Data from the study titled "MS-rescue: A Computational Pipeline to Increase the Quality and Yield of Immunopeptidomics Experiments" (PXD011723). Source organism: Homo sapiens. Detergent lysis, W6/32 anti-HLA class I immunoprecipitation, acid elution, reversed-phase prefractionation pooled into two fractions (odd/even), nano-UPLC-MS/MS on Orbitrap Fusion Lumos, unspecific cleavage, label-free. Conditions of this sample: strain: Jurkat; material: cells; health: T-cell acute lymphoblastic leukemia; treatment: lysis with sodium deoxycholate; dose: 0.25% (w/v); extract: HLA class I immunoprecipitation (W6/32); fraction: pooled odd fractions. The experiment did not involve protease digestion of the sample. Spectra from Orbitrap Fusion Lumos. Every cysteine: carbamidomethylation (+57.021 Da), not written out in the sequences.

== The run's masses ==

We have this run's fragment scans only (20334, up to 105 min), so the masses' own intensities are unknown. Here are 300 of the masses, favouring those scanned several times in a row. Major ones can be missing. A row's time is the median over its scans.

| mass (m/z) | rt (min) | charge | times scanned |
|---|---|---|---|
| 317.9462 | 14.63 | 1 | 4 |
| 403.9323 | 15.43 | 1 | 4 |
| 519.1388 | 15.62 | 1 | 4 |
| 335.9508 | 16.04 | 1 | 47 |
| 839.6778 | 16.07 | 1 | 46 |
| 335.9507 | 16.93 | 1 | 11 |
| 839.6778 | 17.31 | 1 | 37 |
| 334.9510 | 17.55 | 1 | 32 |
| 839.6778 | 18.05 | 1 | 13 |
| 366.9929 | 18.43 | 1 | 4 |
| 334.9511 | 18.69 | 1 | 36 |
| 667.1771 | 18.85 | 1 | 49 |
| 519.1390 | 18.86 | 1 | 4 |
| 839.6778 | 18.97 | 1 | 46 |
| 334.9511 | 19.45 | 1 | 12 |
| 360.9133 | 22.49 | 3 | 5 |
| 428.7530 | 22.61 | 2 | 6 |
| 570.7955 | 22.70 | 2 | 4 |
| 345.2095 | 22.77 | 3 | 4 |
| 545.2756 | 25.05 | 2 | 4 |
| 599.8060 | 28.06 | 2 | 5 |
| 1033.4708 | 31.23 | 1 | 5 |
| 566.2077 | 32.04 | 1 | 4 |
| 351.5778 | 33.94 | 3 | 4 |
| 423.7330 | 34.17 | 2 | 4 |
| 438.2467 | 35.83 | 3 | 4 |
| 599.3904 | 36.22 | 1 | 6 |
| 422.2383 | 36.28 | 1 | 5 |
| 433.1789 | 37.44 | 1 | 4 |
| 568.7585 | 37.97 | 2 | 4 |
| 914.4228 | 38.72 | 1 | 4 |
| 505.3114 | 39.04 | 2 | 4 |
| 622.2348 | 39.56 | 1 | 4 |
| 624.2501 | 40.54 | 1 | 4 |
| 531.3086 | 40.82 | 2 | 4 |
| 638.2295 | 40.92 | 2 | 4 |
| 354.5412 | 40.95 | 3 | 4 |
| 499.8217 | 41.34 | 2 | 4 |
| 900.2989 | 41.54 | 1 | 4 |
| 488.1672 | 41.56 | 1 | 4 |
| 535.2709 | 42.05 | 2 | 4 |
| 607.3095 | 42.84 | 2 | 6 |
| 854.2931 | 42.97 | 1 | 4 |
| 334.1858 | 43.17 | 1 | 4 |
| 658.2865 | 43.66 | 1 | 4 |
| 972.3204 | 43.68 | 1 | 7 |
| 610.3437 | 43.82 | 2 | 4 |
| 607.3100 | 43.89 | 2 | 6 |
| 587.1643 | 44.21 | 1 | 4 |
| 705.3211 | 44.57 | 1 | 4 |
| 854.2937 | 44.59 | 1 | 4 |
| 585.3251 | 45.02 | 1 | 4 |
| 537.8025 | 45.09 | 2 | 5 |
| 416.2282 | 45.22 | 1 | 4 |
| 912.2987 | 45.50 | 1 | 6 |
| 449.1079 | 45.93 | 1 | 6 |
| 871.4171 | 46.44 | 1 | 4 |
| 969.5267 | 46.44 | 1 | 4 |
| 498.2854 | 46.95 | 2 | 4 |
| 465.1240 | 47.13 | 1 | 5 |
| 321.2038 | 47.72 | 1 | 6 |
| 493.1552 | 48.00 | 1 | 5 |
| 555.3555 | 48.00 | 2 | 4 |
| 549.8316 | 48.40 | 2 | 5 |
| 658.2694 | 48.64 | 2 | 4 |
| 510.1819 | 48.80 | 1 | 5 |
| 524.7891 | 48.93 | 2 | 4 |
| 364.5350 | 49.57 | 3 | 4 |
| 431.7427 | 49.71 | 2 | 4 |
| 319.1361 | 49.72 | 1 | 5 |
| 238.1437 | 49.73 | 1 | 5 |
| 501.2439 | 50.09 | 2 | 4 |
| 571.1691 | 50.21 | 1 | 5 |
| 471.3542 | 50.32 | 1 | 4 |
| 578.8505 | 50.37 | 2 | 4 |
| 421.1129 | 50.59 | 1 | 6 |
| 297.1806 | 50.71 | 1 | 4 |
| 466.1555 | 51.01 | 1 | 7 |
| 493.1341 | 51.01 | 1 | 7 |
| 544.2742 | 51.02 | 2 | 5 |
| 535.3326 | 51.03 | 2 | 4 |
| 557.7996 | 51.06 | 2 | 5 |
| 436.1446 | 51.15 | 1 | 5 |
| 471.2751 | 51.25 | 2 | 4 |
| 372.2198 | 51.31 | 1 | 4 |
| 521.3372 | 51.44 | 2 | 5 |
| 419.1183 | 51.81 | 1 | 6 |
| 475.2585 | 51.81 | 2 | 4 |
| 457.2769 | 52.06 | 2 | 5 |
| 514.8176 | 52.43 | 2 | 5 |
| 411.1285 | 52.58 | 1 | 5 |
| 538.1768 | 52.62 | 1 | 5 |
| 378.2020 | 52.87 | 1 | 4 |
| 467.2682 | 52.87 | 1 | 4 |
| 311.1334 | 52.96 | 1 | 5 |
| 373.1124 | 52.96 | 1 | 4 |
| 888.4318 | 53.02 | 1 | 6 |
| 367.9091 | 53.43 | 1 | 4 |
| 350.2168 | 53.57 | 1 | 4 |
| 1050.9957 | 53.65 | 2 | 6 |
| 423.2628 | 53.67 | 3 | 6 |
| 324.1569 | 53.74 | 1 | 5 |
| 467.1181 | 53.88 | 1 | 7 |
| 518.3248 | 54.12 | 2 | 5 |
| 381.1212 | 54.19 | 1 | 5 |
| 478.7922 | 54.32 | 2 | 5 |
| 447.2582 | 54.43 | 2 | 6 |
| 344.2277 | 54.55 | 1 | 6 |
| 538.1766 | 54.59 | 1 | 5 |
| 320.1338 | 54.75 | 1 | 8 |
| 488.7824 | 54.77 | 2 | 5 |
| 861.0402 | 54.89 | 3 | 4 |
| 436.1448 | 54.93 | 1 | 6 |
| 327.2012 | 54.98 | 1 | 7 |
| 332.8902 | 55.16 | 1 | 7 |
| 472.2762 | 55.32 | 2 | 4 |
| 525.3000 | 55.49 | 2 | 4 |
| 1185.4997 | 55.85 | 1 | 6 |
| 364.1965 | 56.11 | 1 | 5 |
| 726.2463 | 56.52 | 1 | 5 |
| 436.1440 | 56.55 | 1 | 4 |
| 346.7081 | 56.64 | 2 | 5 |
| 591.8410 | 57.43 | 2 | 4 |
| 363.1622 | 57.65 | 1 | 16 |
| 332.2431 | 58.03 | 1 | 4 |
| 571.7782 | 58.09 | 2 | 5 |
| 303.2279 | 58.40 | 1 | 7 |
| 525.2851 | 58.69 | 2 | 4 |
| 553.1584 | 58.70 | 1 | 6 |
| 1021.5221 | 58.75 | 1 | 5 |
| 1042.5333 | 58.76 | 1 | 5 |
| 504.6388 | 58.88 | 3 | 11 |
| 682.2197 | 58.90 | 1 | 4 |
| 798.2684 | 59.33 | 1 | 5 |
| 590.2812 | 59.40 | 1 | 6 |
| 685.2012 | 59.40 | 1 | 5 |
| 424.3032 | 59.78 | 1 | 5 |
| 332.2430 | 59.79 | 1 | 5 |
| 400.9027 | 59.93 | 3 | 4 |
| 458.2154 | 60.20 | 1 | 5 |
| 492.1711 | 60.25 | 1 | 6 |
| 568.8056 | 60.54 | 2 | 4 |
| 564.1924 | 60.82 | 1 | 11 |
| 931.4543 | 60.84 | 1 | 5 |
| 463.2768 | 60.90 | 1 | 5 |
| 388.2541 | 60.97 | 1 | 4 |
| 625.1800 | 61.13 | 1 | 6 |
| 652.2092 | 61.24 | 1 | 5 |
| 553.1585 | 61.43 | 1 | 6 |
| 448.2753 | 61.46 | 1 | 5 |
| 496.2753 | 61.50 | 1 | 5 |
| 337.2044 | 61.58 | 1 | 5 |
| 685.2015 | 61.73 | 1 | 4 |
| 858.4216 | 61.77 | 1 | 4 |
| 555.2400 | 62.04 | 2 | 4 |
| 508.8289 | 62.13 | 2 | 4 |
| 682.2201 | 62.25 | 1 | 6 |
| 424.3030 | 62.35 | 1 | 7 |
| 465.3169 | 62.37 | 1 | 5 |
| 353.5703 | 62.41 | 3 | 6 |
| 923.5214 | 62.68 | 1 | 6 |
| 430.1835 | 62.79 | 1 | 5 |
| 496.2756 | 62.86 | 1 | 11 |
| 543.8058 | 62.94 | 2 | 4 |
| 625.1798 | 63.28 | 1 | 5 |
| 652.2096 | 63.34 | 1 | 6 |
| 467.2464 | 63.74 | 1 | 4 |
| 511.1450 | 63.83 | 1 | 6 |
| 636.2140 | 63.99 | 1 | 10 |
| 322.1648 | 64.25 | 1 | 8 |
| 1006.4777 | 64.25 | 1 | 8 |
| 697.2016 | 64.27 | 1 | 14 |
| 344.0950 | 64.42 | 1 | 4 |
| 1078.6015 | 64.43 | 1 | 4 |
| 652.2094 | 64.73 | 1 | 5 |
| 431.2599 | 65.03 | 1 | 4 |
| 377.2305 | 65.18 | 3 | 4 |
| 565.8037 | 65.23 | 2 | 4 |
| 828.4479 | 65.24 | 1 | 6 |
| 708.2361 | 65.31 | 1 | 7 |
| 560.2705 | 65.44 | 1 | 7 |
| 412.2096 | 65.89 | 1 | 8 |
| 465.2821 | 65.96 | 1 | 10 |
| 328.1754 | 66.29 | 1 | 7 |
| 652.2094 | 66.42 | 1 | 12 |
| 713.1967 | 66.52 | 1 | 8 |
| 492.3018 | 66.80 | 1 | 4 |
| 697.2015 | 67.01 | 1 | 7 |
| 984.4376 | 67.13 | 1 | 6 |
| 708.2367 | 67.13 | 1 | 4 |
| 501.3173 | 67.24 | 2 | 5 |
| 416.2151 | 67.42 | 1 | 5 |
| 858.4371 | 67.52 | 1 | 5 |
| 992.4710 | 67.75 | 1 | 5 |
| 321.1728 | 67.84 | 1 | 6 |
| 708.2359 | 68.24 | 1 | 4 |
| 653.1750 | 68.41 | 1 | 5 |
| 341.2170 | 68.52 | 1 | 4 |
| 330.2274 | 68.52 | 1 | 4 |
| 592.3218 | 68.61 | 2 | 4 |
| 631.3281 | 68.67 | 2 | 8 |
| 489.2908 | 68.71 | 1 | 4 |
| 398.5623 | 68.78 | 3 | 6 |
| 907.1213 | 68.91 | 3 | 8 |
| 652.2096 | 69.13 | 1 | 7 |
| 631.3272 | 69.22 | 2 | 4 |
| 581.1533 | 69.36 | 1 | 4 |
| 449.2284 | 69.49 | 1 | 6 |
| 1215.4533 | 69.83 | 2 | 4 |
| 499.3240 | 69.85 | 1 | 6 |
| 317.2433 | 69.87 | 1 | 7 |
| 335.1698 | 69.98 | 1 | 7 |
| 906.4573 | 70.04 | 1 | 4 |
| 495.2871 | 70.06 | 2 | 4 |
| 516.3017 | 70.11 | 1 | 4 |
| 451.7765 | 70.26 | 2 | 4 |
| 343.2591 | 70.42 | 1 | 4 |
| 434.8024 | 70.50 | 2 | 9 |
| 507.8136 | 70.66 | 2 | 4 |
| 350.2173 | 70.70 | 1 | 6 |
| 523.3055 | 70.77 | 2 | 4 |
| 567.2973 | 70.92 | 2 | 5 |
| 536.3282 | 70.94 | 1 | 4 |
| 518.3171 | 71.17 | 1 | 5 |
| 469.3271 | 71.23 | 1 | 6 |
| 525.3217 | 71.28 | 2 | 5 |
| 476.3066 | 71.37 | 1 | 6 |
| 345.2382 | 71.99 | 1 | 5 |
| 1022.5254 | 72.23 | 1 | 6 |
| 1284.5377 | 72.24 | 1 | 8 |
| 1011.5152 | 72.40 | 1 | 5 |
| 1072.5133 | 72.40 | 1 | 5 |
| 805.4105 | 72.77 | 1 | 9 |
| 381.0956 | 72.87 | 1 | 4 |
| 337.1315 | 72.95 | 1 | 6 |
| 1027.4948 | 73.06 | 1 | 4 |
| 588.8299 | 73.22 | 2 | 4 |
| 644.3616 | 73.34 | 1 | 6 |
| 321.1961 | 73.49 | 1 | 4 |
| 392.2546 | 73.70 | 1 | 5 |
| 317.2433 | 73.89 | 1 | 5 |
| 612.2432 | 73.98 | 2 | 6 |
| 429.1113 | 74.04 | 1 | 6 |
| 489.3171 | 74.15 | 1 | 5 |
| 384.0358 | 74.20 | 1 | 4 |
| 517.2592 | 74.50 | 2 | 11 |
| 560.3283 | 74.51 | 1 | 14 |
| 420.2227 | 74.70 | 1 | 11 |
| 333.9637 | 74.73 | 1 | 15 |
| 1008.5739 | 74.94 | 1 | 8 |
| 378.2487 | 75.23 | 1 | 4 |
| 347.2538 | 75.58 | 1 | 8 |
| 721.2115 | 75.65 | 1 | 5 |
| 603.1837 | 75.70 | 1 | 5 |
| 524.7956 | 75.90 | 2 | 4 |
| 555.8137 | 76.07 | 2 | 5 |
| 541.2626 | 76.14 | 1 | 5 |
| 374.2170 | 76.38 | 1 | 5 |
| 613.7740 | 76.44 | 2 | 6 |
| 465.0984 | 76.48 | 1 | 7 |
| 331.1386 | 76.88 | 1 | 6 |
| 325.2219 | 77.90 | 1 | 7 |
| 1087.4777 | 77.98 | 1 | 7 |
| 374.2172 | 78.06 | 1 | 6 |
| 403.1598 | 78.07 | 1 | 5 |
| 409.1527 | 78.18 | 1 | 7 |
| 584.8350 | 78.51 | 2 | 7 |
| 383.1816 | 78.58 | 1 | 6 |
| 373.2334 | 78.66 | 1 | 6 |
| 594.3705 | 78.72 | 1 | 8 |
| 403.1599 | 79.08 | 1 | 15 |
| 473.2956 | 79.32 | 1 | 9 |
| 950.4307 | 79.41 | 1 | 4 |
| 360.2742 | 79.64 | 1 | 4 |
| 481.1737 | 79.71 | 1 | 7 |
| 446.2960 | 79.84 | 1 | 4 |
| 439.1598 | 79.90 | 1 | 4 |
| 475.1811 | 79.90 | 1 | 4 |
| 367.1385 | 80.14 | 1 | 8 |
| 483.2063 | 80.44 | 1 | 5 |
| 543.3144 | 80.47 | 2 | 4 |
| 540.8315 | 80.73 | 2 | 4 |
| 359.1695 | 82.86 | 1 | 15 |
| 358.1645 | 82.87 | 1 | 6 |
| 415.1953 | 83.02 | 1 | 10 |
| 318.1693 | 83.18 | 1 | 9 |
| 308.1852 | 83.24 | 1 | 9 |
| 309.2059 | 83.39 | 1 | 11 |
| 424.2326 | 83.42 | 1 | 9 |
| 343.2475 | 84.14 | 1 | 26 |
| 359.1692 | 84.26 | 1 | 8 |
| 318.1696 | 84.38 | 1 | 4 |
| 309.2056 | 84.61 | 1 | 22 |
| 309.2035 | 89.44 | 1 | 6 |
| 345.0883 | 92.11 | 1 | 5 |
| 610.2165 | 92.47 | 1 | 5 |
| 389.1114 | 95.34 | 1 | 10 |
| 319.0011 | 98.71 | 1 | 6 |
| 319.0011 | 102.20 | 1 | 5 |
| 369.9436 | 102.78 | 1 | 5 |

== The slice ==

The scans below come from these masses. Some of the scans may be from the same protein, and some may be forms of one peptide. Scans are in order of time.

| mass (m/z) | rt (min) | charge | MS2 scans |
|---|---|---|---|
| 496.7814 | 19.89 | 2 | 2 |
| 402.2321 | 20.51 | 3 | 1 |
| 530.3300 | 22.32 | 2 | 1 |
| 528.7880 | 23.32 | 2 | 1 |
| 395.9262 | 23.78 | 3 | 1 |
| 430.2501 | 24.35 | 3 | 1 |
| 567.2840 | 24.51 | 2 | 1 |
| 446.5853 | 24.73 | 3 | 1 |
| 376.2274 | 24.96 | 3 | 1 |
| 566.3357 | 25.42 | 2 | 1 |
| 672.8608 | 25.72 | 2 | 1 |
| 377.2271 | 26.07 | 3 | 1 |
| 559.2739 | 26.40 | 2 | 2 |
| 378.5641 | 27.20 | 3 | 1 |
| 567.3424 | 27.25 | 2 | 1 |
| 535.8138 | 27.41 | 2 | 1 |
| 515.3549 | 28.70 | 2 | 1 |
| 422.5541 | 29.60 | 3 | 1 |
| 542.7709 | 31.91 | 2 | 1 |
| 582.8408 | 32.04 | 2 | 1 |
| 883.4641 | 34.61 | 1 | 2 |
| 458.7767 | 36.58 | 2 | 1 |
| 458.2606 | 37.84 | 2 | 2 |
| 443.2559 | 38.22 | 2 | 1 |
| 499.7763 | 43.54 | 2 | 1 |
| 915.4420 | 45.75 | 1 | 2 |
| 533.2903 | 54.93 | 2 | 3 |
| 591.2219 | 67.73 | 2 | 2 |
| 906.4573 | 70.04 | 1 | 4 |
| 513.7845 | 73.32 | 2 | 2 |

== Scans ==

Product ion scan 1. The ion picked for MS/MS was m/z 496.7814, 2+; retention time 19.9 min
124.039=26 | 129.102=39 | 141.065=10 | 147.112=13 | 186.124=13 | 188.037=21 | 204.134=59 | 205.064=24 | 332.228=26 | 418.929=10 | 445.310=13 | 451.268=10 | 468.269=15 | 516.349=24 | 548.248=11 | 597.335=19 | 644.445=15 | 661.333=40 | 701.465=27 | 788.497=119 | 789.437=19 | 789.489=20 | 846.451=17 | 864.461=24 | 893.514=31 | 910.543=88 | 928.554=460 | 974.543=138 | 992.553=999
Interpretation: GM[Oxidation]SGKAIKGK
How sure: 0.99
Other possibilities: none
From: DNA topoisomerase 2-beta (TOP2B, Q02880)
Assignments: y1 (147.112) | y2 (204.134) | y3 (332.228) | y4 (445.310) | y5 (516.349) | y6 (644.445) | y7 (701.465) | y8 (788.497) | y9 2+ (468.269) | b2 (205.064) | b6 (548.248) | b7 (661.333) | b9 (846.451) | y1-H2O (129.102) | y2-H2O (186.124) | b2-CH4SO (141.065) | b7-CH4SO (597.335) | prec (992.553)

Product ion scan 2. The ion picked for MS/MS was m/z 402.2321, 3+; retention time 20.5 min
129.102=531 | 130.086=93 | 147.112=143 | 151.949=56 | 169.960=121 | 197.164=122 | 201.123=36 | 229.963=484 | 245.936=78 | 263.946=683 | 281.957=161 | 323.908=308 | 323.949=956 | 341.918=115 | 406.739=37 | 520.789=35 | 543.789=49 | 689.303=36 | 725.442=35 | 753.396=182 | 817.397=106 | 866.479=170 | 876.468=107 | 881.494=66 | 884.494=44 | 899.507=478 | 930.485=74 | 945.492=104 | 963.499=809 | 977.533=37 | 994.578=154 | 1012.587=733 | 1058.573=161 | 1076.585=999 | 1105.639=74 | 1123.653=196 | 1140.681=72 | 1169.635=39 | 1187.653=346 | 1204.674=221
Interpretation: KLSSPRGGM[Oxidation]KK
How sure: 0.99
Other possibilities: none
From: Large ribosomal subunit protein uL30 (RPL7, P18124)
Assignments: y1 (147.112) | y8 (876.468) | y9 (963.499) | y10 (1076.585) | b9 (930.485) | b10 (1058.573) | y1-H2O (129.102) | y1-NH3 (130.086) | y7-CH4SO (725.442) | y9-CH4SO (899.507) | y9-H2O (945.492) | y10-CH4SO (1012.587) | b9-CH4SO (866.479) | b10-CH4SO (994.578) | b10-H2O 2+ (520.789) | prec (1204.674)

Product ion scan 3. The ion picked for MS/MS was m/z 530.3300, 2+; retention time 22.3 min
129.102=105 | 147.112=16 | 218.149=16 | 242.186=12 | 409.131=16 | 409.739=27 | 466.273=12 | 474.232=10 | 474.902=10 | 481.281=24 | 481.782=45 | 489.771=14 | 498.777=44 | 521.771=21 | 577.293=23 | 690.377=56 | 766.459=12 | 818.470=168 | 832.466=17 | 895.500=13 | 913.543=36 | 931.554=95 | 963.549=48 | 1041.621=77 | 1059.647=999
Interpretation: KIKLSNGTAK
How sure: 0.99
Other possibilities: none
From: ADP-ribosylation factor-like protein 4C (ARL4C, P56559)
Assignments: y1 (147.112) | y2 (218.149) | y6 (577.293) | y7 (690.377) | y8 (818.470) | y8 2+ (409.739) | y9 (931.554) | b2 (242.186) | b9 (913.543) | y1-H2O (129.102) | prec (1059.647)

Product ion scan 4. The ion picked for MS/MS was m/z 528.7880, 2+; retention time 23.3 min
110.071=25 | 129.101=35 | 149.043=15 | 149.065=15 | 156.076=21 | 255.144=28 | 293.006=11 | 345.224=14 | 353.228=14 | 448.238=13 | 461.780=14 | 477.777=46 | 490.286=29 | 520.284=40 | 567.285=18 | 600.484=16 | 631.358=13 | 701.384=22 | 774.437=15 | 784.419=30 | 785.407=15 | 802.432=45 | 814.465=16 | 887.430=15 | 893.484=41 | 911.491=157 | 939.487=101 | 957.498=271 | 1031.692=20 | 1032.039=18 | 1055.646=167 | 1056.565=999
Interpretation: VPRHPNTHV
How sure: 0.99
Other possibilities: none
From: Friend leukemia integration 1 transcription factor (FLI1, Q01543)
Assignments: y2 (255.144) | y5 (567.285) | y8 (957.498) | b3 (353.228) | b4 (490.286) | b6 (701.384) | b7 (802.432) | b8 (939.487) | b7-H2O (784.419) | b7-NH3 (785.407) | a7 (774.437) | a8 (911.491) | prec (1056.565) | immonium H (110.071)

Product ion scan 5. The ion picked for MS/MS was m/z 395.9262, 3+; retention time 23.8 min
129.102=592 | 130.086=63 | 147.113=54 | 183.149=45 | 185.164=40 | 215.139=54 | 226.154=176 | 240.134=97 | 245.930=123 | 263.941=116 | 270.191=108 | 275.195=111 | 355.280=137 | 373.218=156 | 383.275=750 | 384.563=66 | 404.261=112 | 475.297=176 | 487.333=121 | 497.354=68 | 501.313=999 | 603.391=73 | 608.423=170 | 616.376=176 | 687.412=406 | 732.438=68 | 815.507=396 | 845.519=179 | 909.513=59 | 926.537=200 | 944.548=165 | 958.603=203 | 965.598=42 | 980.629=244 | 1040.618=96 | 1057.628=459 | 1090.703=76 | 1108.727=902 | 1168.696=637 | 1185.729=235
Interpretation: KVLLEKATRK
How sure: 0.90
Other possibilities: none
From: Calcyclin-binding protein (CACYBP, Q9HB71)
Assignments: y1 (147.113) | y3 (404.261) | y4 (475.297) | y5 (603.391) | y6 (732.438) | y7 (845.519) | y8 (958.603) | y1-H2O (129.102) | y1-NH3 (130.086)

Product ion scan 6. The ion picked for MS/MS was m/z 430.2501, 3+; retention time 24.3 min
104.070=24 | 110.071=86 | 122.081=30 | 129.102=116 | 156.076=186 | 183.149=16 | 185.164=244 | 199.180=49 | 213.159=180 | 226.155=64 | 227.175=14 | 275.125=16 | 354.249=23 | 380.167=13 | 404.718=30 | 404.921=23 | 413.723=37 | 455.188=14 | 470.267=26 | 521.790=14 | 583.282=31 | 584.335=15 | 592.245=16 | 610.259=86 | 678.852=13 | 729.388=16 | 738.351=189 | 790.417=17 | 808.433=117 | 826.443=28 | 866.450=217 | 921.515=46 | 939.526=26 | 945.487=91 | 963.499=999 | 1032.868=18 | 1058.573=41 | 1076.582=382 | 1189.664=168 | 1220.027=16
Interpretation: VLLPKKTESHH
How sure: 0.99
Other possibilities: none
From: Histone H2A type 2-A (H2AC18, Q6FI13) (or a close relative)
Assignments: y1 (156.076) | y3 (380.167) | y5 (610.259) | y6 (738.351) | y7 (866.450) | y8 (963.499) | y9 (1076.582) | y10 (1189.664) | b2 (213.159) | y2-H2O (275.125) | y5-H2O (592.245) | y8-H2O (945.487) | y9-H2O (1058.573) | a2 (185.164) | int LL-CO (199.180) | int PK (226.155) | int LL (227.175) | int PKK (354.249) | int TESH (455.188) | int PKKTE (584.335) | immonium H (110.071)

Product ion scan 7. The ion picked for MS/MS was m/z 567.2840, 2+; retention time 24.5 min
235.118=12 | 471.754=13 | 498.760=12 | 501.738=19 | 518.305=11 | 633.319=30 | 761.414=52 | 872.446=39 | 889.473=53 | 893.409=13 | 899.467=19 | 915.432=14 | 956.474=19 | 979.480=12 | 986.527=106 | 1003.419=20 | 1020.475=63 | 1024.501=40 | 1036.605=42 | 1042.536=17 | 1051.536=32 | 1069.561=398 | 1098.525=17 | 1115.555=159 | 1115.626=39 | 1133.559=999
Interpretation: M[Oxidation]PQKERESI
How sure: 0.90
Other possibilities: none
From: Eukaryotic initiation factor 4A-III (EIF4A3, P38919)
Assignments: y5 (633.319) | y6 (761.414) | y7 (889.473) | y8 (986.527) | b7 (915.432) | b8 2+ (501.738) | y7-NH3 (872.446) | prec (1133.559)

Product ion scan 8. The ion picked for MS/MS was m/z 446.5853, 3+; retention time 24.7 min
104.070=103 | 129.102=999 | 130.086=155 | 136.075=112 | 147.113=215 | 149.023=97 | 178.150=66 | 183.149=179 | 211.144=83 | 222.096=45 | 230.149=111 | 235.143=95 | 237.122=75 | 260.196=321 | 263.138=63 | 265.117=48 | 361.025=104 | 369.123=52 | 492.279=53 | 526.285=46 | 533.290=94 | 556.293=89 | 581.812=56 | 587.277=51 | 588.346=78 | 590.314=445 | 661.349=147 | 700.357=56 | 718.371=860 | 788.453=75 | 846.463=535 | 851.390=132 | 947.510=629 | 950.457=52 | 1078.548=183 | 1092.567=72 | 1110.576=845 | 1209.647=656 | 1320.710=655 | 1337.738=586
Interpretation: KVYTKGAGSGELK
How sure: 0.90
Other possibilities: none
Assignments: y1 (147.113) | y2 (260.196) | y5 (533.290) | y6 (590.314) | y7 (661.349) | y8 (718.371) | y9 (846.463) | y10 (947.510) | y11 (1110.576) | y12 (1209.647) | b4 (492.279) | b11 (1078.548) | y1-H2O (129.102) | y1-NH3 (130.086) | y8-H2O (700.357) | y11-H2O (1092.567) | b2-NH3 (211.144) | prec (1337.738) | int TK (230.149) | int VY-CO (235.143) | int YT-CO (237.122) | int VY (263.138) | int YT (265.117) | immonium Y (136.075)

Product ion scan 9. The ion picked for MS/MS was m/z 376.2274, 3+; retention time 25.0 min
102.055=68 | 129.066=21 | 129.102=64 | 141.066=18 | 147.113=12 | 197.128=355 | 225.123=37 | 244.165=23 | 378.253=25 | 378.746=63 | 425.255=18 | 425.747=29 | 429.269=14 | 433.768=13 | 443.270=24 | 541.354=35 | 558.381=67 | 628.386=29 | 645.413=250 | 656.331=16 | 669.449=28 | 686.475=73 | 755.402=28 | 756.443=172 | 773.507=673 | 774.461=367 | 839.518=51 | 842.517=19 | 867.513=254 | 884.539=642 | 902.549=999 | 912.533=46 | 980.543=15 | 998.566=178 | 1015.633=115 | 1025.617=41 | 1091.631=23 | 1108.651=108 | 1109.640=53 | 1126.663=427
Interpretation: [Gln->pyro-Glu]-QLESKVRRK
How sure: 0.99
Other possibilities: none
From: N-alpha-acetyltransferase 40 (NAA40, Q86UY6)
Assignments: y1 (147.113) | y4 (558.381) | y5 (686.475) | y6 (773.507) | y7 (902.549) | y8 (1015.633) | b2 (225.123) | y1-H2O (129.102) | y4-NH3 (541.354) | y5-NH3 (669.449) | y6-H2O 2+ (378.253) | y6-NH3 2+ (378.746) | y7-H2O (884.539) | y7-NH3 2+ (443.270) | a2 (197.128) | prec (1126.663) | immonium E (102.055)

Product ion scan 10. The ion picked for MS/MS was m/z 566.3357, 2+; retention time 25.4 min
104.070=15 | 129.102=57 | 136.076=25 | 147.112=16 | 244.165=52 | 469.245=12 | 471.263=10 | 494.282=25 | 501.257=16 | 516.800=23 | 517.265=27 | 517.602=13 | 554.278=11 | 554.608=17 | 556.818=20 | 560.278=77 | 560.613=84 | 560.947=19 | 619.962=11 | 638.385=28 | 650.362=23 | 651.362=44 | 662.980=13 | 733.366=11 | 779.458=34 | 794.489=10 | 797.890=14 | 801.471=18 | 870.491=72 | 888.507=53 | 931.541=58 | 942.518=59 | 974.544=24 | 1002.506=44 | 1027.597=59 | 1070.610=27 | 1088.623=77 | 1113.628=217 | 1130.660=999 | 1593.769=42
Interpretation: VTHRPPLSPK
How sure: 0.90
Other possibilities: none
From: Ribonucleoprotein PTB-binding 1 (RAVER1, Q8IY67)
Assignments: y1 (147.112) | y2 (244.165) | y6 (638.385) | y7 (794.489) | y8 (931.541) | y9 2+ (516.800) | b4 (494.282) | b7 (801.471) | b8 (888.507) | y1-H2O (129.102) | b8-H2O (870.491)

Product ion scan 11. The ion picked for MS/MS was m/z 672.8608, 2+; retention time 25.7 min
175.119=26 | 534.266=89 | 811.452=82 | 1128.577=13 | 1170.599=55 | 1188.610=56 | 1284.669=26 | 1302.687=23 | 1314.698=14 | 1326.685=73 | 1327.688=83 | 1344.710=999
Interpretation: RVYDPASPQRR
How sure: 0.90
Other possibilities: none
From: WD repeat-containing protein 74 (WDR74, Q6RFH5)
Assignments: y1 (175.119) | y7 (811.452) | y10 (1188.610) | b4 (534.266) | b10 (1170.599) | prec (1344.710)

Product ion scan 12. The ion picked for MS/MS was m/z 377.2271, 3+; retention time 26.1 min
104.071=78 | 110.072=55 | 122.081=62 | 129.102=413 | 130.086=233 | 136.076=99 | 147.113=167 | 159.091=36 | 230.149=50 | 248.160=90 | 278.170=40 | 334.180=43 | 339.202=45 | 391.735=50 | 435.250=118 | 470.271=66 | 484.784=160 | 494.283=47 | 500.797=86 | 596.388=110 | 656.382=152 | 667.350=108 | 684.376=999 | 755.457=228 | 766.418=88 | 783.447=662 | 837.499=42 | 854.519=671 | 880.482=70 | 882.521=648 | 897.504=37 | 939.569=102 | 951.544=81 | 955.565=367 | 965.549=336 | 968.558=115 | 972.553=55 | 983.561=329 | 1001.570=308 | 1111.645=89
Interpretation: RLREEVVTK
How sure: 0.99
Other possibilities: none
From: Ras GTPase-activating-like protein IQGAP2 (IQGAP2, Q13576)
Assignments: y1 (147.113) | y2 (248.160) | b4 2+ (278.170) | b5 (684.376) | b6 (783.447) | b7 (882.521) | b8 (983.561) | y1-H2O (129.102) | y1-NH3 (130.086) | y2-H2O (230.149) | b5-NH3 (667.350) | b5-NH3 2+ (334.180) | b6-NH3 (766.418) | b8-H2O (965.549) | a5 (656.382) | a7 (854.519) | a8 (955.565)

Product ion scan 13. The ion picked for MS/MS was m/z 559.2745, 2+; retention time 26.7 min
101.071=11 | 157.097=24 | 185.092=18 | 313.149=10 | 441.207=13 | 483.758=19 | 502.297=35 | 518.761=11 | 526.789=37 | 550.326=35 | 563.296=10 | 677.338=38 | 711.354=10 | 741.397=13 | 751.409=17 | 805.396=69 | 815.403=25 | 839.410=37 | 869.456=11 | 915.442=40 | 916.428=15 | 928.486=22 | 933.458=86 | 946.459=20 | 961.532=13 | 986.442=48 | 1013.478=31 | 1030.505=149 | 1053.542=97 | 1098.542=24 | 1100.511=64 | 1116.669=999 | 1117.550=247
Interpretation: SPQQNRQM[Oxidation]L
How sure: 0.99
Other possibilities: none
From: Microtubule-actin cross-linking factor 1, isoforms 1/2/3/4/5 (MACF1, Q9UPN3)
Assignments: y4 (563.296) | y5 (677.338) | y6 (805.396) | y7 (933.458) | y8 (1030.505) | b2 (185.092) | b3 (313.149) | b4 (441.207) | b6 (711.354) | b7 (839.410) | b8 (986.442) | y6-CH4SO (741.397) | y7-CH4SO (869.456) | y7-NH3 (916.428) | y8-NH3 (1013.478) | a2 (157.097) | immonium Q (101.071)

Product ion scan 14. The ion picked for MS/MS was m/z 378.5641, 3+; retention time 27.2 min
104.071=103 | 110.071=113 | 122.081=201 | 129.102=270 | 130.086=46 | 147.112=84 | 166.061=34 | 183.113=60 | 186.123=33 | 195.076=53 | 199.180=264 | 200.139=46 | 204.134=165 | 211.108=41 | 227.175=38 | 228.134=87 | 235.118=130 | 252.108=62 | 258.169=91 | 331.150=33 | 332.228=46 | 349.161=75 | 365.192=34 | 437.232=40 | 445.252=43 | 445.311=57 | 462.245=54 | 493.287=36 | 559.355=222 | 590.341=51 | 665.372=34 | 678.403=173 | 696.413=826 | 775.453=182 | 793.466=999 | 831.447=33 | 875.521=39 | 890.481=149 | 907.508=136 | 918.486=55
Interpretation: IINPHNLKGK
How sure: 0.99
Other possibilities: none
From: Microtubule-actin cross-linking factor 1, isoforms 1/2/3/4/5 (MACF1, Q9UPN3)
Assignments: y1 (147.112) | y2 (204.134) | y3 (332.228) | y4 (445.311) | y5 (559.355) | y6 (696.413) | y7 (793.466) | y8 (907.508) | b2 (227.175) | y1-H2O (129.102) | y1-NH3 (130.086) | y2-H2O (186.123) | y8-NH3 (890.481) | a2 (199.180) | int IN-CO (200.139) | int IN (228.134) | int PH (235.118) | int HN (252.108) | int NPH (349.161) | int HNL (365.192) | int INPH (462.245) | int HNLK (493.287) | int PHNLK (590.341) | immonium H (110.071)

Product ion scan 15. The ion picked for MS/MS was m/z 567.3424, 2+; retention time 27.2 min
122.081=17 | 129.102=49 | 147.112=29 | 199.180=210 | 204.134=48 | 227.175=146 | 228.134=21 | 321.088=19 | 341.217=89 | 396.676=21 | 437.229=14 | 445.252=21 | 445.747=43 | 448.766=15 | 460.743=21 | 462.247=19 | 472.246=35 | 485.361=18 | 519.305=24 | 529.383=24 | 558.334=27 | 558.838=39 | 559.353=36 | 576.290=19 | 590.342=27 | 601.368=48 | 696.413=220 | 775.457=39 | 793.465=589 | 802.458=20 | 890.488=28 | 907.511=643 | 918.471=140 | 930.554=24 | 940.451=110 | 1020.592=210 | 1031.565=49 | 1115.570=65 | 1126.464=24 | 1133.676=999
The same neutral mass as scan 14, at another charge and at about the same time. The peaks in common include scan 14's b2, y1, y2, y5, y6, y7 and y8.
Interpretation: IINPHNLKGK
How sure: 0.99
Other possibilities: none
From: Microtubule-actin cross-linking factor 1, isoforms 1/2/3/4/5 (MACF1, Q9UPN3)
Assignments: y1 (147.112) | y2 (204.134) | y5 (559.353) | y6 (696.413) | y7 (793.465) | y8 (907.511) | y9 (1020.592) | b2 (227.175) | b3 (341.217) | b7 (802.458) | b8 (930.554) | y1-H2O (129.102) | y8-NH3 (890.488) | y8-NH3 2+ (445.747) | a2 (199.180) | prec-H2O 2+ (558.334) | prec (1133.676) | int IN (228.134) | int INPH (462.247) | int PHNLK (590.342)

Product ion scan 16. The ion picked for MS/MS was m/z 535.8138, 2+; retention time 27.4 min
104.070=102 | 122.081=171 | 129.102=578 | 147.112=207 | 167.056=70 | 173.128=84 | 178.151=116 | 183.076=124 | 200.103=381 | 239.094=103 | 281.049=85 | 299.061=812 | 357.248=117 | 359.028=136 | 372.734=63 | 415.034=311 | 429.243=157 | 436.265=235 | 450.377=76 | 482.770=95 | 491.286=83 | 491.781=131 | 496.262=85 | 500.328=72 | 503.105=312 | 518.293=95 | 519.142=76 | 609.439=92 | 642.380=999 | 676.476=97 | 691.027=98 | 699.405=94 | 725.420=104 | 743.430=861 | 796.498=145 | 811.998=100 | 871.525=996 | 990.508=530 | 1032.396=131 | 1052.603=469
Interpretation: AQKTPTSPLK
How sure: 0.99
Other possibilities: none
From: SWI/SNF-related matrix-associated actin-dependent regulator of chromatin subfamily A member 5 (SMARCA5, O60264)
Assignments: y1 (147.112) | y3 (357.248) | y6 (642.380) | y7 (743.430) | y8 (871.525) | y8 2+ (436.265) | b2 (200.103) | b4 (429.243) | y1-H2O (129.102) | y7-H2O (725.420) | y9-H2O 2+ (491.286) | y9-NH3 2+ (491.781) | b2-NH3 (183.076)

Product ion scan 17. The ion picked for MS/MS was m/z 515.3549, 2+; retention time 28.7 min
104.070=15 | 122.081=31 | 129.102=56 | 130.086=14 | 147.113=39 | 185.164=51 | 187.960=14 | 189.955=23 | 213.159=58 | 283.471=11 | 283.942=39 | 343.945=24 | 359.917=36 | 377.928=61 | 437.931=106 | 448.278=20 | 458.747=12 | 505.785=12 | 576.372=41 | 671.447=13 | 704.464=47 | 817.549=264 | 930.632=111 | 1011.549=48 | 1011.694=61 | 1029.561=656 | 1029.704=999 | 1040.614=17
Interpretation: VLLKKTSLK
How sure: 0.99
Other possibilities: none
From: Serine/threonine-protein kinase haspin (HASPIN, Q8TF76)
Assignments: y1 (147.113) | y4 (448.278) | y5 (576.372) | y6 (704.464) | y7 (817.549) | y8 (930.632) | b2 (213.159) | y1-H2O (129.102) | y1-NH3 (130.086) | a2 (185.164) | prec (1029.704)

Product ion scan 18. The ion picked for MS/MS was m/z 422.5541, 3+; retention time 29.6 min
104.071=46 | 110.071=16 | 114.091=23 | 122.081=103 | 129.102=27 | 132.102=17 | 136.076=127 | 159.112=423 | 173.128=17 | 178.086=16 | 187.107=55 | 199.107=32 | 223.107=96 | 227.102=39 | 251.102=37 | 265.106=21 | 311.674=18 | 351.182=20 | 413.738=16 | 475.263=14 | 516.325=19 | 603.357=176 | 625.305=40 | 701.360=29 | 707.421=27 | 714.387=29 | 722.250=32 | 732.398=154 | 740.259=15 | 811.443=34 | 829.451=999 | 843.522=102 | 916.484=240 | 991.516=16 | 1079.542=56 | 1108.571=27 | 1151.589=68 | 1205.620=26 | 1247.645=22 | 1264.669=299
Interpretation: SVYSPESNVRK
How sure: 0.99
Other possibilities: none
From: Inositol hexakisphosphate and diphosphoinositol-pentakisphosphate kinase 2 (PPIP5K2, O43314)
Assignments: y4 (516.325) | y5 (603.357) | y6 (732.398) | y7 (829.451) | y8 (916.484) | y9 (1079.542) | b2 (187.107) | y1-H2O (129.102) | y6-H2O (714.387) | y7-H2O (811.443) | a2 (159.112) | int PE-CO (199.107) | int YS-CO (223.107) | int PE (227.102) | int YS (251.102) | immonium Y (136.076)

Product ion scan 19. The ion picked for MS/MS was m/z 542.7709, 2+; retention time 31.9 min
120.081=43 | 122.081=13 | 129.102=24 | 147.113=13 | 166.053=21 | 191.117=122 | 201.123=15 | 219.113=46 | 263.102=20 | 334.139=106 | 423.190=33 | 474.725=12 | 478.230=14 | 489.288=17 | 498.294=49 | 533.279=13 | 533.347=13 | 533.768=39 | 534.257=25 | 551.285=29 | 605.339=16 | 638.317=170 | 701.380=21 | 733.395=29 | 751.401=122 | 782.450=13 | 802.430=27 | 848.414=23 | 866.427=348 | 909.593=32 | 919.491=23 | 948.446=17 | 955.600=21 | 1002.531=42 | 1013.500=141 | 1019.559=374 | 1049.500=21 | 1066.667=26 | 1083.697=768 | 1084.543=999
Interpretation: AFDISKKEM[Oxidation]
How sure: 0.99
Other possibilities: none
From: 14-3-3 protein theta (YWHAQ, P27348)
Assignments: y1 (166.053) | y3 (423.190) | y4 (551.285) | y5 (638.317) | y6 (751.401) | y7 (866.427) | y8 (1013.500) | b2 (219.113) | b3 (334.139) | b5 (534.257) | b8 (919.491) | y4-H2O (533.279) | y6-H2O (733.395) | y7-CH4SO (802.430) | y7-H2O (848.414) | a2 (191.117) | prec-H2O 2+ (533.768) | immonium F (120.081)

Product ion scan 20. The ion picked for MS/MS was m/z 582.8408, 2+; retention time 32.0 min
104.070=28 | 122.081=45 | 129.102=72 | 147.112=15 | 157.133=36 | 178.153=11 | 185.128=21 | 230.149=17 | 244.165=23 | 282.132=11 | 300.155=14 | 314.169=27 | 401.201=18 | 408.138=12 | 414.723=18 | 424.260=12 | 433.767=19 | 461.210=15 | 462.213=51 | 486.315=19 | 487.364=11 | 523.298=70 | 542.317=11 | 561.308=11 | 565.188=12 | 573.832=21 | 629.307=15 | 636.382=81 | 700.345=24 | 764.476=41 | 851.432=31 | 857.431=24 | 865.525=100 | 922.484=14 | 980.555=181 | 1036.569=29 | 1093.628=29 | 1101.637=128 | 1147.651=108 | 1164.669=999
Interpretation: ALDTKIGRYK
How sure: 0.99
Other possibilities: none
From: SWI/SNF-related matrix-associated actin-dependent regulator of chromatin subfamily A member 5 (SMARCA5, O60264)
Assignments: y1 (147.112) | y4 (523.298) | y5 (636.382) | y6 (764.476) | y7 (865.525) | y8 (980.555) | y9 (1093.628) | b2 (185.128) | b3 (300.155) | b4 (401.201) | y1-H2O (129.102) | y7-H2O 2+ (424.260) | a2 (157.133) | prec-H2O 2+ (573.832) | prec (1164.669)

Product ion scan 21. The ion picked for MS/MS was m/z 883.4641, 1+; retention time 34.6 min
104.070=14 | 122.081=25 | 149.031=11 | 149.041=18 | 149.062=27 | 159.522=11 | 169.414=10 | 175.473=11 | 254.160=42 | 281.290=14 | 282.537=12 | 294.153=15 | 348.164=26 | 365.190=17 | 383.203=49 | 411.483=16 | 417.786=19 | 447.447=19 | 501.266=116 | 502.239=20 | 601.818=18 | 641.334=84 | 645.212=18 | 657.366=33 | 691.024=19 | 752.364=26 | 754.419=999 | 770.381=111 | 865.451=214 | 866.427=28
Interpretation: EPRPGAGSL
How sure: 0.95
Other possibilities: none
From: 3-phosphoinositide-dependent protein kinase 1 (PDPK1, O15530) (or a close relative)
Assignments: y6 (501.266) | y7 (657.366) | y8 (754.419) | b3 (383.203) | b8 (752.364) | prec-H2O (865.451) | prec-NH3 (866.427) | int PR (254.160)

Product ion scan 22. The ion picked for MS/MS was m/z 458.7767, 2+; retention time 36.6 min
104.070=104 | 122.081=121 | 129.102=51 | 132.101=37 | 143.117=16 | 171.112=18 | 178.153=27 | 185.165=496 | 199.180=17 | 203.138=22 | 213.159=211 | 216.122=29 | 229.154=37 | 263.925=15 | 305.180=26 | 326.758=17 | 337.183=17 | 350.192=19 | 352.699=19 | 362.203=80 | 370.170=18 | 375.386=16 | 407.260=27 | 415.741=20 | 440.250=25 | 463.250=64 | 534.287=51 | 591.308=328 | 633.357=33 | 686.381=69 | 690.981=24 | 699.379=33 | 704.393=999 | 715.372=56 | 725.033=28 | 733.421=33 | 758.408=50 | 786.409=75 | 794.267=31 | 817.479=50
Interpretation: VILGATGTGK
How sure: 0.99
Other possibilities: none
From: tRNA dimethylallyltransferase (TRIT1, Q9H3H1)
Assignments: y3 (305.180) | y4 (362.203) | y5 (463.250) | y6 (534.287) | y7 (591.308) | y8 (704.393) | y8 2+ (352.699) | y9 (817.479) | b2 (213.159) | y1-H2O (129.102) | y8-H2O (686.381) | a2 (185.165) | int LG-CO (143.117) | int LG (171.112)

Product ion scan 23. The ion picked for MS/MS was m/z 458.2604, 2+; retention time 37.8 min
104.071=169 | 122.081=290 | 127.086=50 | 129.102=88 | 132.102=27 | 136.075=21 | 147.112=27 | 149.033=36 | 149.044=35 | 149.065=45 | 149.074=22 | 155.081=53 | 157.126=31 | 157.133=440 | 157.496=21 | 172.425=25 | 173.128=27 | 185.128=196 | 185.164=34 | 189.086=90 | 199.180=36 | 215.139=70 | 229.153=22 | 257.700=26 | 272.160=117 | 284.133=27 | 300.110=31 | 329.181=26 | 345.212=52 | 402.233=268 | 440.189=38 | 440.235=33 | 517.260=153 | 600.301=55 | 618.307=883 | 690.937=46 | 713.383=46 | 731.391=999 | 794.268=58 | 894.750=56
Interpretation: ALITDGPTK
How sure: 0.99
Other possibilities: none
From: AMP deaminase 3 (AMPD3, Q01432)
Assignments: y1 (147.112) | y3 (345.212) | y4 (402.233) | y5 (517.260) | y6 (618.307) | y7 (731.391) | b2 (185.128) | y1-H2O (129.102) | y6-H2O (600.301) | y7-H2O (713.383) | a2 (157.133) | int GP-CO (127.086) | int GP (155.081) | int IT (215.139)

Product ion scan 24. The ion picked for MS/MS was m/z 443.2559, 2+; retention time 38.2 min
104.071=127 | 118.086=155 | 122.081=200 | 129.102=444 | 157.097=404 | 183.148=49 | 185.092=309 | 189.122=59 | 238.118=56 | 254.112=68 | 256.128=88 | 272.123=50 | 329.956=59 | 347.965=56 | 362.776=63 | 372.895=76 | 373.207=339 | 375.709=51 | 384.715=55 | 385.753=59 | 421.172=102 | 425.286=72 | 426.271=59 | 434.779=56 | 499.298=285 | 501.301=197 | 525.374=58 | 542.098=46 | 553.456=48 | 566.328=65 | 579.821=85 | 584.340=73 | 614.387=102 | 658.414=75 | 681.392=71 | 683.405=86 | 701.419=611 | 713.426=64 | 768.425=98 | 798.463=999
Interpretation: SPSLKPSAV
How sure: 0.99
Other possibilities: none
From: Ubinuclein-1 (UBN1, Q9NPG3)
Assignments: y1 (118.086) | y2 (189.122) | y4 (373.207) | y5 (501.301) | y6 (614.387) | y7 (701.419) | y8 (798.463) | b2 (185.092) | b3 (272.123) | b8 (768.425) | b8 2+ (384.715) | y7-H2O (683.405) | b3-H2O (254.112) | b8-H2O 2+ (375.709) | a2 (157.097) | int PSA-H2O (238.118) | int PSA (256.128) | int PSLK (426.271)

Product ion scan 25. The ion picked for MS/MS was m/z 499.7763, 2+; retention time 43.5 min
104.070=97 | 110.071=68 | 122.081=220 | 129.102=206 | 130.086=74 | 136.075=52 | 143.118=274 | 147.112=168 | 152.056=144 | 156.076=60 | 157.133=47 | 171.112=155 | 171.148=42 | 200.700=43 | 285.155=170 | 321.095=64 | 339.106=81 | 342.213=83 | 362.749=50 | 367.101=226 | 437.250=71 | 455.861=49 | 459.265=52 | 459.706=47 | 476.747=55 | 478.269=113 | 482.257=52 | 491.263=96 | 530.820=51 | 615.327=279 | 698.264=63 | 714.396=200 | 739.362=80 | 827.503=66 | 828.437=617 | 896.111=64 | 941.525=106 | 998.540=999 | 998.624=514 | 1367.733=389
Interpretation: GLNVHSMLK
How sure: 0.95
Other possibilities: GLNVHIAM[Oxidation]K (confidence 0.05)
From: Large ribosomal subunit protein uL4m (MRPL4, Q9BYD3)
Assignments, assuming the first: y1 (147.112) | y4 (478.269) | y5 (615.327) | y6 (714.396) | y7 (828.437) | y8 (941.525) | b2 (171.112) | b3 (285.155) | y1-H2O (129.102) | y1-NH3 (130.086) | a2 (143.118) | prec-NH3 2+ (491.263) | prec (998.540) | immonium H (110.071)

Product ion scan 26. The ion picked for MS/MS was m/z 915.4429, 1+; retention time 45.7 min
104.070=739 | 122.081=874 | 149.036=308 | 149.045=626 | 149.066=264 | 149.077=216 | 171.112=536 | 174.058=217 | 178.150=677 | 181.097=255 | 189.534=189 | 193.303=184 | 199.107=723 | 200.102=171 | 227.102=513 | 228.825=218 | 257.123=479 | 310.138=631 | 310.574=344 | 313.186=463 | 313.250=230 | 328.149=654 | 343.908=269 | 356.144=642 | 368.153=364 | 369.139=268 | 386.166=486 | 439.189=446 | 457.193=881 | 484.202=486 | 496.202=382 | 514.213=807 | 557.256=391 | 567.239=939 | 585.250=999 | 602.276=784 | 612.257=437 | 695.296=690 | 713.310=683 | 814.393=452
Interpretation: TPEEGAQAL
How sure: 0.99
Other possibilities: none
From: Tubulin--tyrosine ligase-like protein 12 (TTLL12, Q14166)
Assignments: y8 (814.393) | b2 (199.107) | b3 (328.149) | b4 (457.193) | b5 (514.213) | b6 (585.250) | b7 (713.310) | y3-H2O (313.186) | b5-H2O (496.202) | b6-H2O (567.239) | b7-H2O (695.296) | a2 (171.112) | a6 (557.256) | int AQ (200.102) | int PE (227.102) | int GAQ (257.123) | int PEE (356.144) | int EGAQ (386.166) | int PEEGA (484.202) | int PEEGAQ (612.257)

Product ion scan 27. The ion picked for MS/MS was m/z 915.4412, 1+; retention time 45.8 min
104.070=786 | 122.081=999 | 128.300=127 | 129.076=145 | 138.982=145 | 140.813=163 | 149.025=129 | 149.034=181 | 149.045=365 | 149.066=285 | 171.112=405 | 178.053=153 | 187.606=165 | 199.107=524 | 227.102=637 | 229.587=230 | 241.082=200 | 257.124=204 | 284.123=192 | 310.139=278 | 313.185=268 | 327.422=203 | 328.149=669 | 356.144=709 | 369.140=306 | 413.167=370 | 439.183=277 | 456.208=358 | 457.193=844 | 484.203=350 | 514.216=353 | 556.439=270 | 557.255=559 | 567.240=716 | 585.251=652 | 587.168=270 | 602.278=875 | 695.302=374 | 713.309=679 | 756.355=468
Same precursor as scan 26 and at about the same time. Shared peaks include scan 26's b2, b3, b4, b5, b6 and b7.
Interpretation: TPEEGAQAL
How sure: 0.99
Other possibilities: none
From: Tubulin--tyrosine ligase-like protein 12 (TTLL12, Q14166)
Assignments: b2 (199.107) | b3 (328.149) | b4 (457.193) | b5 (514.216) | b6 (585.251) | b7 (713.309) | y3-H2O (313.185) | b4-H2O (439.183) | b6-H2O (567.240) | b7-H2O (695.302) | a2 (171.112) | a6 (557.255) | int GAQ (257.124) | int PEE (356.144) | int PEEG (413.167) | int PEEGA (484.203)

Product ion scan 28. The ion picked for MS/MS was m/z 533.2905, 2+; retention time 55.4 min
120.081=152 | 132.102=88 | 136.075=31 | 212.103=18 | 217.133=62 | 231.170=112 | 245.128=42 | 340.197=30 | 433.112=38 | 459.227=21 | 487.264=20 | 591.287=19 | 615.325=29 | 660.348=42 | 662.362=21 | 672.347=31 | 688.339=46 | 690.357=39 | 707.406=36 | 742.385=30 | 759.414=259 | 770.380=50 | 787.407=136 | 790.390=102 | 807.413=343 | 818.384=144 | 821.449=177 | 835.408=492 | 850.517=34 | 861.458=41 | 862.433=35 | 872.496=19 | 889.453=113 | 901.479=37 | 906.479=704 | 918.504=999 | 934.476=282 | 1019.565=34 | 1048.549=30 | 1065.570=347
Interpretation: FPNKQGYVL
How sure: 0.99
Other possibilities: none
From: Mitotic checkpoint protein BUB3 (BUB3, O43684)
Assignments: y1 (132.102) | y2 (231.170) | y6 (707.406) | y7 (821.449) | y8 (918.504) | b2 (245.128) | b4 (487.264) | b5 (615.325) | b6 (672.347) | b7 (835.408) | b8 (934.476) | y8-NH3 (901.479) | b7-NH3 (818.384) | b8-NH3 2+ (459.227) | a2 (217.133) | a7 (807.413) | a8 (906.479) | prec (1065.570) | int PN (212.103) | int PNK (340.197) | int PNKQGY (688.339) | immonium F (120.081) | immonium Y (136.075)

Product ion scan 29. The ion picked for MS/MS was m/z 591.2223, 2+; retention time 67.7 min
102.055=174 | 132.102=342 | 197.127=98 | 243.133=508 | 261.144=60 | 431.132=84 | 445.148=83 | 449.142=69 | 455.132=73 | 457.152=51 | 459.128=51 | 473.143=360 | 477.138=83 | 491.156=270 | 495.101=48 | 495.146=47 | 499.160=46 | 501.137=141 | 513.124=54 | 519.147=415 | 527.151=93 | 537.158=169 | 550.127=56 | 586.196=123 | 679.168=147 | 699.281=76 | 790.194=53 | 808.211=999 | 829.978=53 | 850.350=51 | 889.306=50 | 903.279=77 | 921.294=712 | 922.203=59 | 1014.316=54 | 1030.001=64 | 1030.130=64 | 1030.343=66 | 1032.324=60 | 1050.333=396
Interpretation: none found

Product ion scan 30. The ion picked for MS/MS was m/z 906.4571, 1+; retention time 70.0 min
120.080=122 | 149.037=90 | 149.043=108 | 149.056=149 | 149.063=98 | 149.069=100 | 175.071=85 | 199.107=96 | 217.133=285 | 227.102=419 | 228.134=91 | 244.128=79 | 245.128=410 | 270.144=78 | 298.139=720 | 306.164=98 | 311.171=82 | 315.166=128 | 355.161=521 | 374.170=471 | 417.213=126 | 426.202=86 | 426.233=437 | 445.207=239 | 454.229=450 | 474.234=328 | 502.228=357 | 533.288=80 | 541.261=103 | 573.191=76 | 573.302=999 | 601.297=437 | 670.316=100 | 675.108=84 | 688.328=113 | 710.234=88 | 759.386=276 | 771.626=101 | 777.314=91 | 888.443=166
Interpretation: FPEAGVSSL
How sure: 0.99
Other possibilities: none
From: Proline-rich protein 36 (PRR36, Q9H6K5)
Assignments: y3 (306.164) | y6 (533.288) | y8 (759.386) | b2 (245.128) | b3 (374.170) | b4 (445.207) | b5 (502.228) | b6 (601.297) | b7 (688.328) | b7-H2O (670.316) | a2 (217.133) | a4 (417.213) | a5 (474.234) | a6 (573.302) | prec-H2O (888.443) | int AGV (228.134) | int GVS (244.128) | int PEA (298.139) | int AGVS (315.166) | int PEAG (355.161) | int PEAGV (454.229) | int PEAGVS (541.261) | immonium F (120.080)

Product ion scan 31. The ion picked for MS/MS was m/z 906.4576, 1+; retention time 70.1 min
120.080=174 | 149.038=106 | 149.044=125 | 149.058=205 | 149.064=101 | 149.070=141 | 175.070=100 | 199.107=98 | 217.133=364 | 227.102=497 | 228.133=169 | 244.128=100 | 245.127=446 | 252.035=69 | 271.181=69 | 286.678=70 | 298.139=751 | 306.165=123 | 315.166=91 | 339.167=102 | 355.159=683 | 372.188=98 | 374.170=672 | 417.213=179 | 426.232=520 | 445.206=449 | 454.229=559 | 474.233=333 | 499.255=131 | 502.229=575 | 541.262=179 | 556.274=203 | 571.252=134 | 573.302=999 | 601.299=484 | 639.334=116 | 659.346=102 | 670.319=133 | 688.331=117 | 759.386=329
The same precursor as scan 30 and at about the same time. Recurring here: that scan's b2, b3, b4, b5, b6, b7, y3 and y8.
Interpretation: FPEAGVSSL
How sure: 0.99
Other possibilities: none
From: Proline-rich protein 36 (PRR36, Q9H6K5)
Assignments: y3 (306.165) | y8 (759.386) | b2 (245.127) | b3 (374.170) | b4 (445.206) | b5 (502.229) | b6 (601.299) | b7 (688.331) | b7-H2O (670.319) | a2 (217.133) | a4 (417.213) | a5 (474.233) | a6 (573.302) | int AGV (228.133) | int GVS (244.128) | int PEA (298.139) | int AGVS (315.166) | int PEAG (355.159) | int PEAGV (454.229) | int PEAGVS (541.262) | immonium F (120.080)

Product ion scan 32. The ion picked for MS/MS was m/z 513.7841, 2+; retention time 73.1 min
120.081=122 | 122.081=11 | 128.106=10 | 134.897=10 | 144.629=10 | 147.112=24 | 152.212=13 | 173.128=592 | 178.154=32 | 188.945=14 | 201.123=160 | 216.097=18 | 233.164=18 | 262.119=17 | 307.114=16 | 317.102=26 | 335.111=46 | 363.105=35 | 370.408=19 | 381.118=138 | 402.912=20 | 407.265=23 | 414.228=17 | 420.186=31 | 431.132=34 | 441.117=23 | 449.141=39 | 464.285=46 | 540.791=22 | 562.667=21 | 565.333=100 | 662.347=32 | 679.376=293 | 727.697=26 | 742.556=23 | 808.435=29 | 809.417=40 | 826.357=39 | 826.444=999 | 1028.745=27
Interpretation: SLFNTGFLK
How sure: 0.99
Other possibilities: none
From: tRNA (guanine(27)-N(2))-dimethyltransferase (TRMT1L, Q7Z2T5)
Assignments: y1 (147.112) | y3 (407.265) | y4 (464.285) | y5 (565.333) | y6 (679.376) | y7 (826.444) | b2 (201.123) | y6-NH3 (662.347) | y7-H2O (808.435) | y7-NH3 (809.417) | a2 (173.128) | int NT (216.097) | int FN (262.119) | int FNTG (420.186) | immonium F (120.081)

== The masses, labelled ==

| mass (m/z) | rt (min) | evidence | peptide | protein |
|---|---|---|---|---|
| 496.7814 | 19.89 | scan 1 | GM[Oxidation]SGKAIKGK | TOP2B |
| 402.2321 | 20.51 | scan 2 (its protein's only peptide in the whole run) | KLSSPRGGM[Oxidation]KK | RPL7 (rests on one peptide) |
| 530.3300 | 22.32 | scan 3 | KIKLSNGTAK | ARL4C |
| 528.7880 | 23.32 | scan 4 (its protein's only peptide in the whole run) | VPRHPNTHV | FLI1 (rests on one peptide) |
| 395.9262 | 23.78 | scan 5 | KVLLEKATRK | CACYBP |
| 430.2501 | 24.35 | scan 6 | VLLPKKTESHH | H2AC18 (or a close relative) |
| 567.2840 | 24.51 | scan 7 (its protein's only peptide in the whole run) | M[Oxidation]PQKERESI | EIF4A3 (rests on one peptide) |
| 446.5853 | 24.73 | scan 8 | KVYTKGAGSGELK | - |
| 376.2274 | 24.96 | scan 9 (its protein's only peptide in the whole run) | [Gln->pyro-Glu]-QLESKVRRK | NAA40 (rests on one peptide) |
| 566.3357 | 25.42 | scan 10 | VTHRPPLSPK | RAVER1 |
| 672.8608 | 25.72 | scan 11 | RVYDPASPQRR | WDR74 |
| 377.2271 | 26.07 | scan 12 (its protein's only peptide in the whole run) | RLREEVVTK | IQGAP2 (rests on one peptide) |
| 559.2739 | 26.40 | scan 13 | SPQQNRQM[Oxidation]L | MACF1 |
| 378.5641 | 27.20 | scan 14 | IINPHNLKGK | MACF1 |
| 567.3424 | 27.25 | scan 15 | IINPHNLKGK | MACF1 |
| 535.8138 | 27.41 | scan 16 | AQKTPTSPLK | SMARCA5 |
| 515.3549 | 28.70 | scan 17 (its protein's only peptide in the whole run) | VLLKKTSLK | HASPIN (rests on one peptide) |
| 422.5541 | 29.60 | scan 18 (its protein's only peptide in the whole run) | SVYSPESNVRK | PPIP5K2 (rests on one peptide) |
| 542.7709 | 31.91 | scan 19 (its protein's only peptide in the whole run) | AFDISKKEM[Oxidation] | YWHAQ (rests on one peptide) |
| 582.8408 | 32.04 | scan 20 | ALDTKIGRYK | SMARCA5 |
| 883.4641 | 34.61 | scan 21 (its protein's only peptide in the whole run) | EPRPGAGSL | PDPK1 (or a close relative) (rests on one peptide) |
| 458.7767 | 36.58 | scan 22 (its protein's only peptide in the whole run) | VILGATGTGK | TRIT1 (rests on one peptide) |
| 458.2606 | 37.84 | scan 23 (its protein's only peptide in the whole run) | ALITDGPTK | AMPD3 (rests on one peptide) |
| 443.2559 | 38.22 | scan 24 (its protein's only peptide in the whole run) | SPSLKPSAV | UBN1 (rests on one peptide) |
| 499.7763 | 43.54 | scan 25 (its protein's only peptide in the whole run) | GLNVHSMLK | MRPL4 (rests on one peptide) |
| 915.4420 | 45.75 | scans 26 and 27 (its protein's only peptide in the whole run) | TPEEGAQAL | TTLL12 (rests on one peptide) |
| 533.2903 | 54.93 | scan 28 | FPNKQGYVL | BUB3 |
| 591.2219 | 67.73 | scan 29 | unknown | - |
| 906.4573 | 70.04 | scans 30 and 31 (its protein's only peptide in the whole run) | FPEAGVSSL | PRR36 (rests on one peptide) |
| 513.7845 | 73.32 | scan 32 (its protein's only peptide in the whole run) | SLFNTGFLK | TRMT1L (rests on one peptide) |

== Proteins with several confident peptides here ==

- Scans 13, 14 and 15: 2 peptides of Microtubule-actin cross-linking factor 1, isoforms 1/2/3/4/5 (MACF1, Q9UPN3). These scans cover residues 2872-2881 and 3564-3572 of its 7388 residues.
- Scans 16 and 20: 2 peptides of SWI/SNF-related matrix-associated actin-dependent regulator of chromatin subfamily A member 5 (SMARCA5, O60264). These scans cover residues 110-119 and 920-929 of its 1052 residues.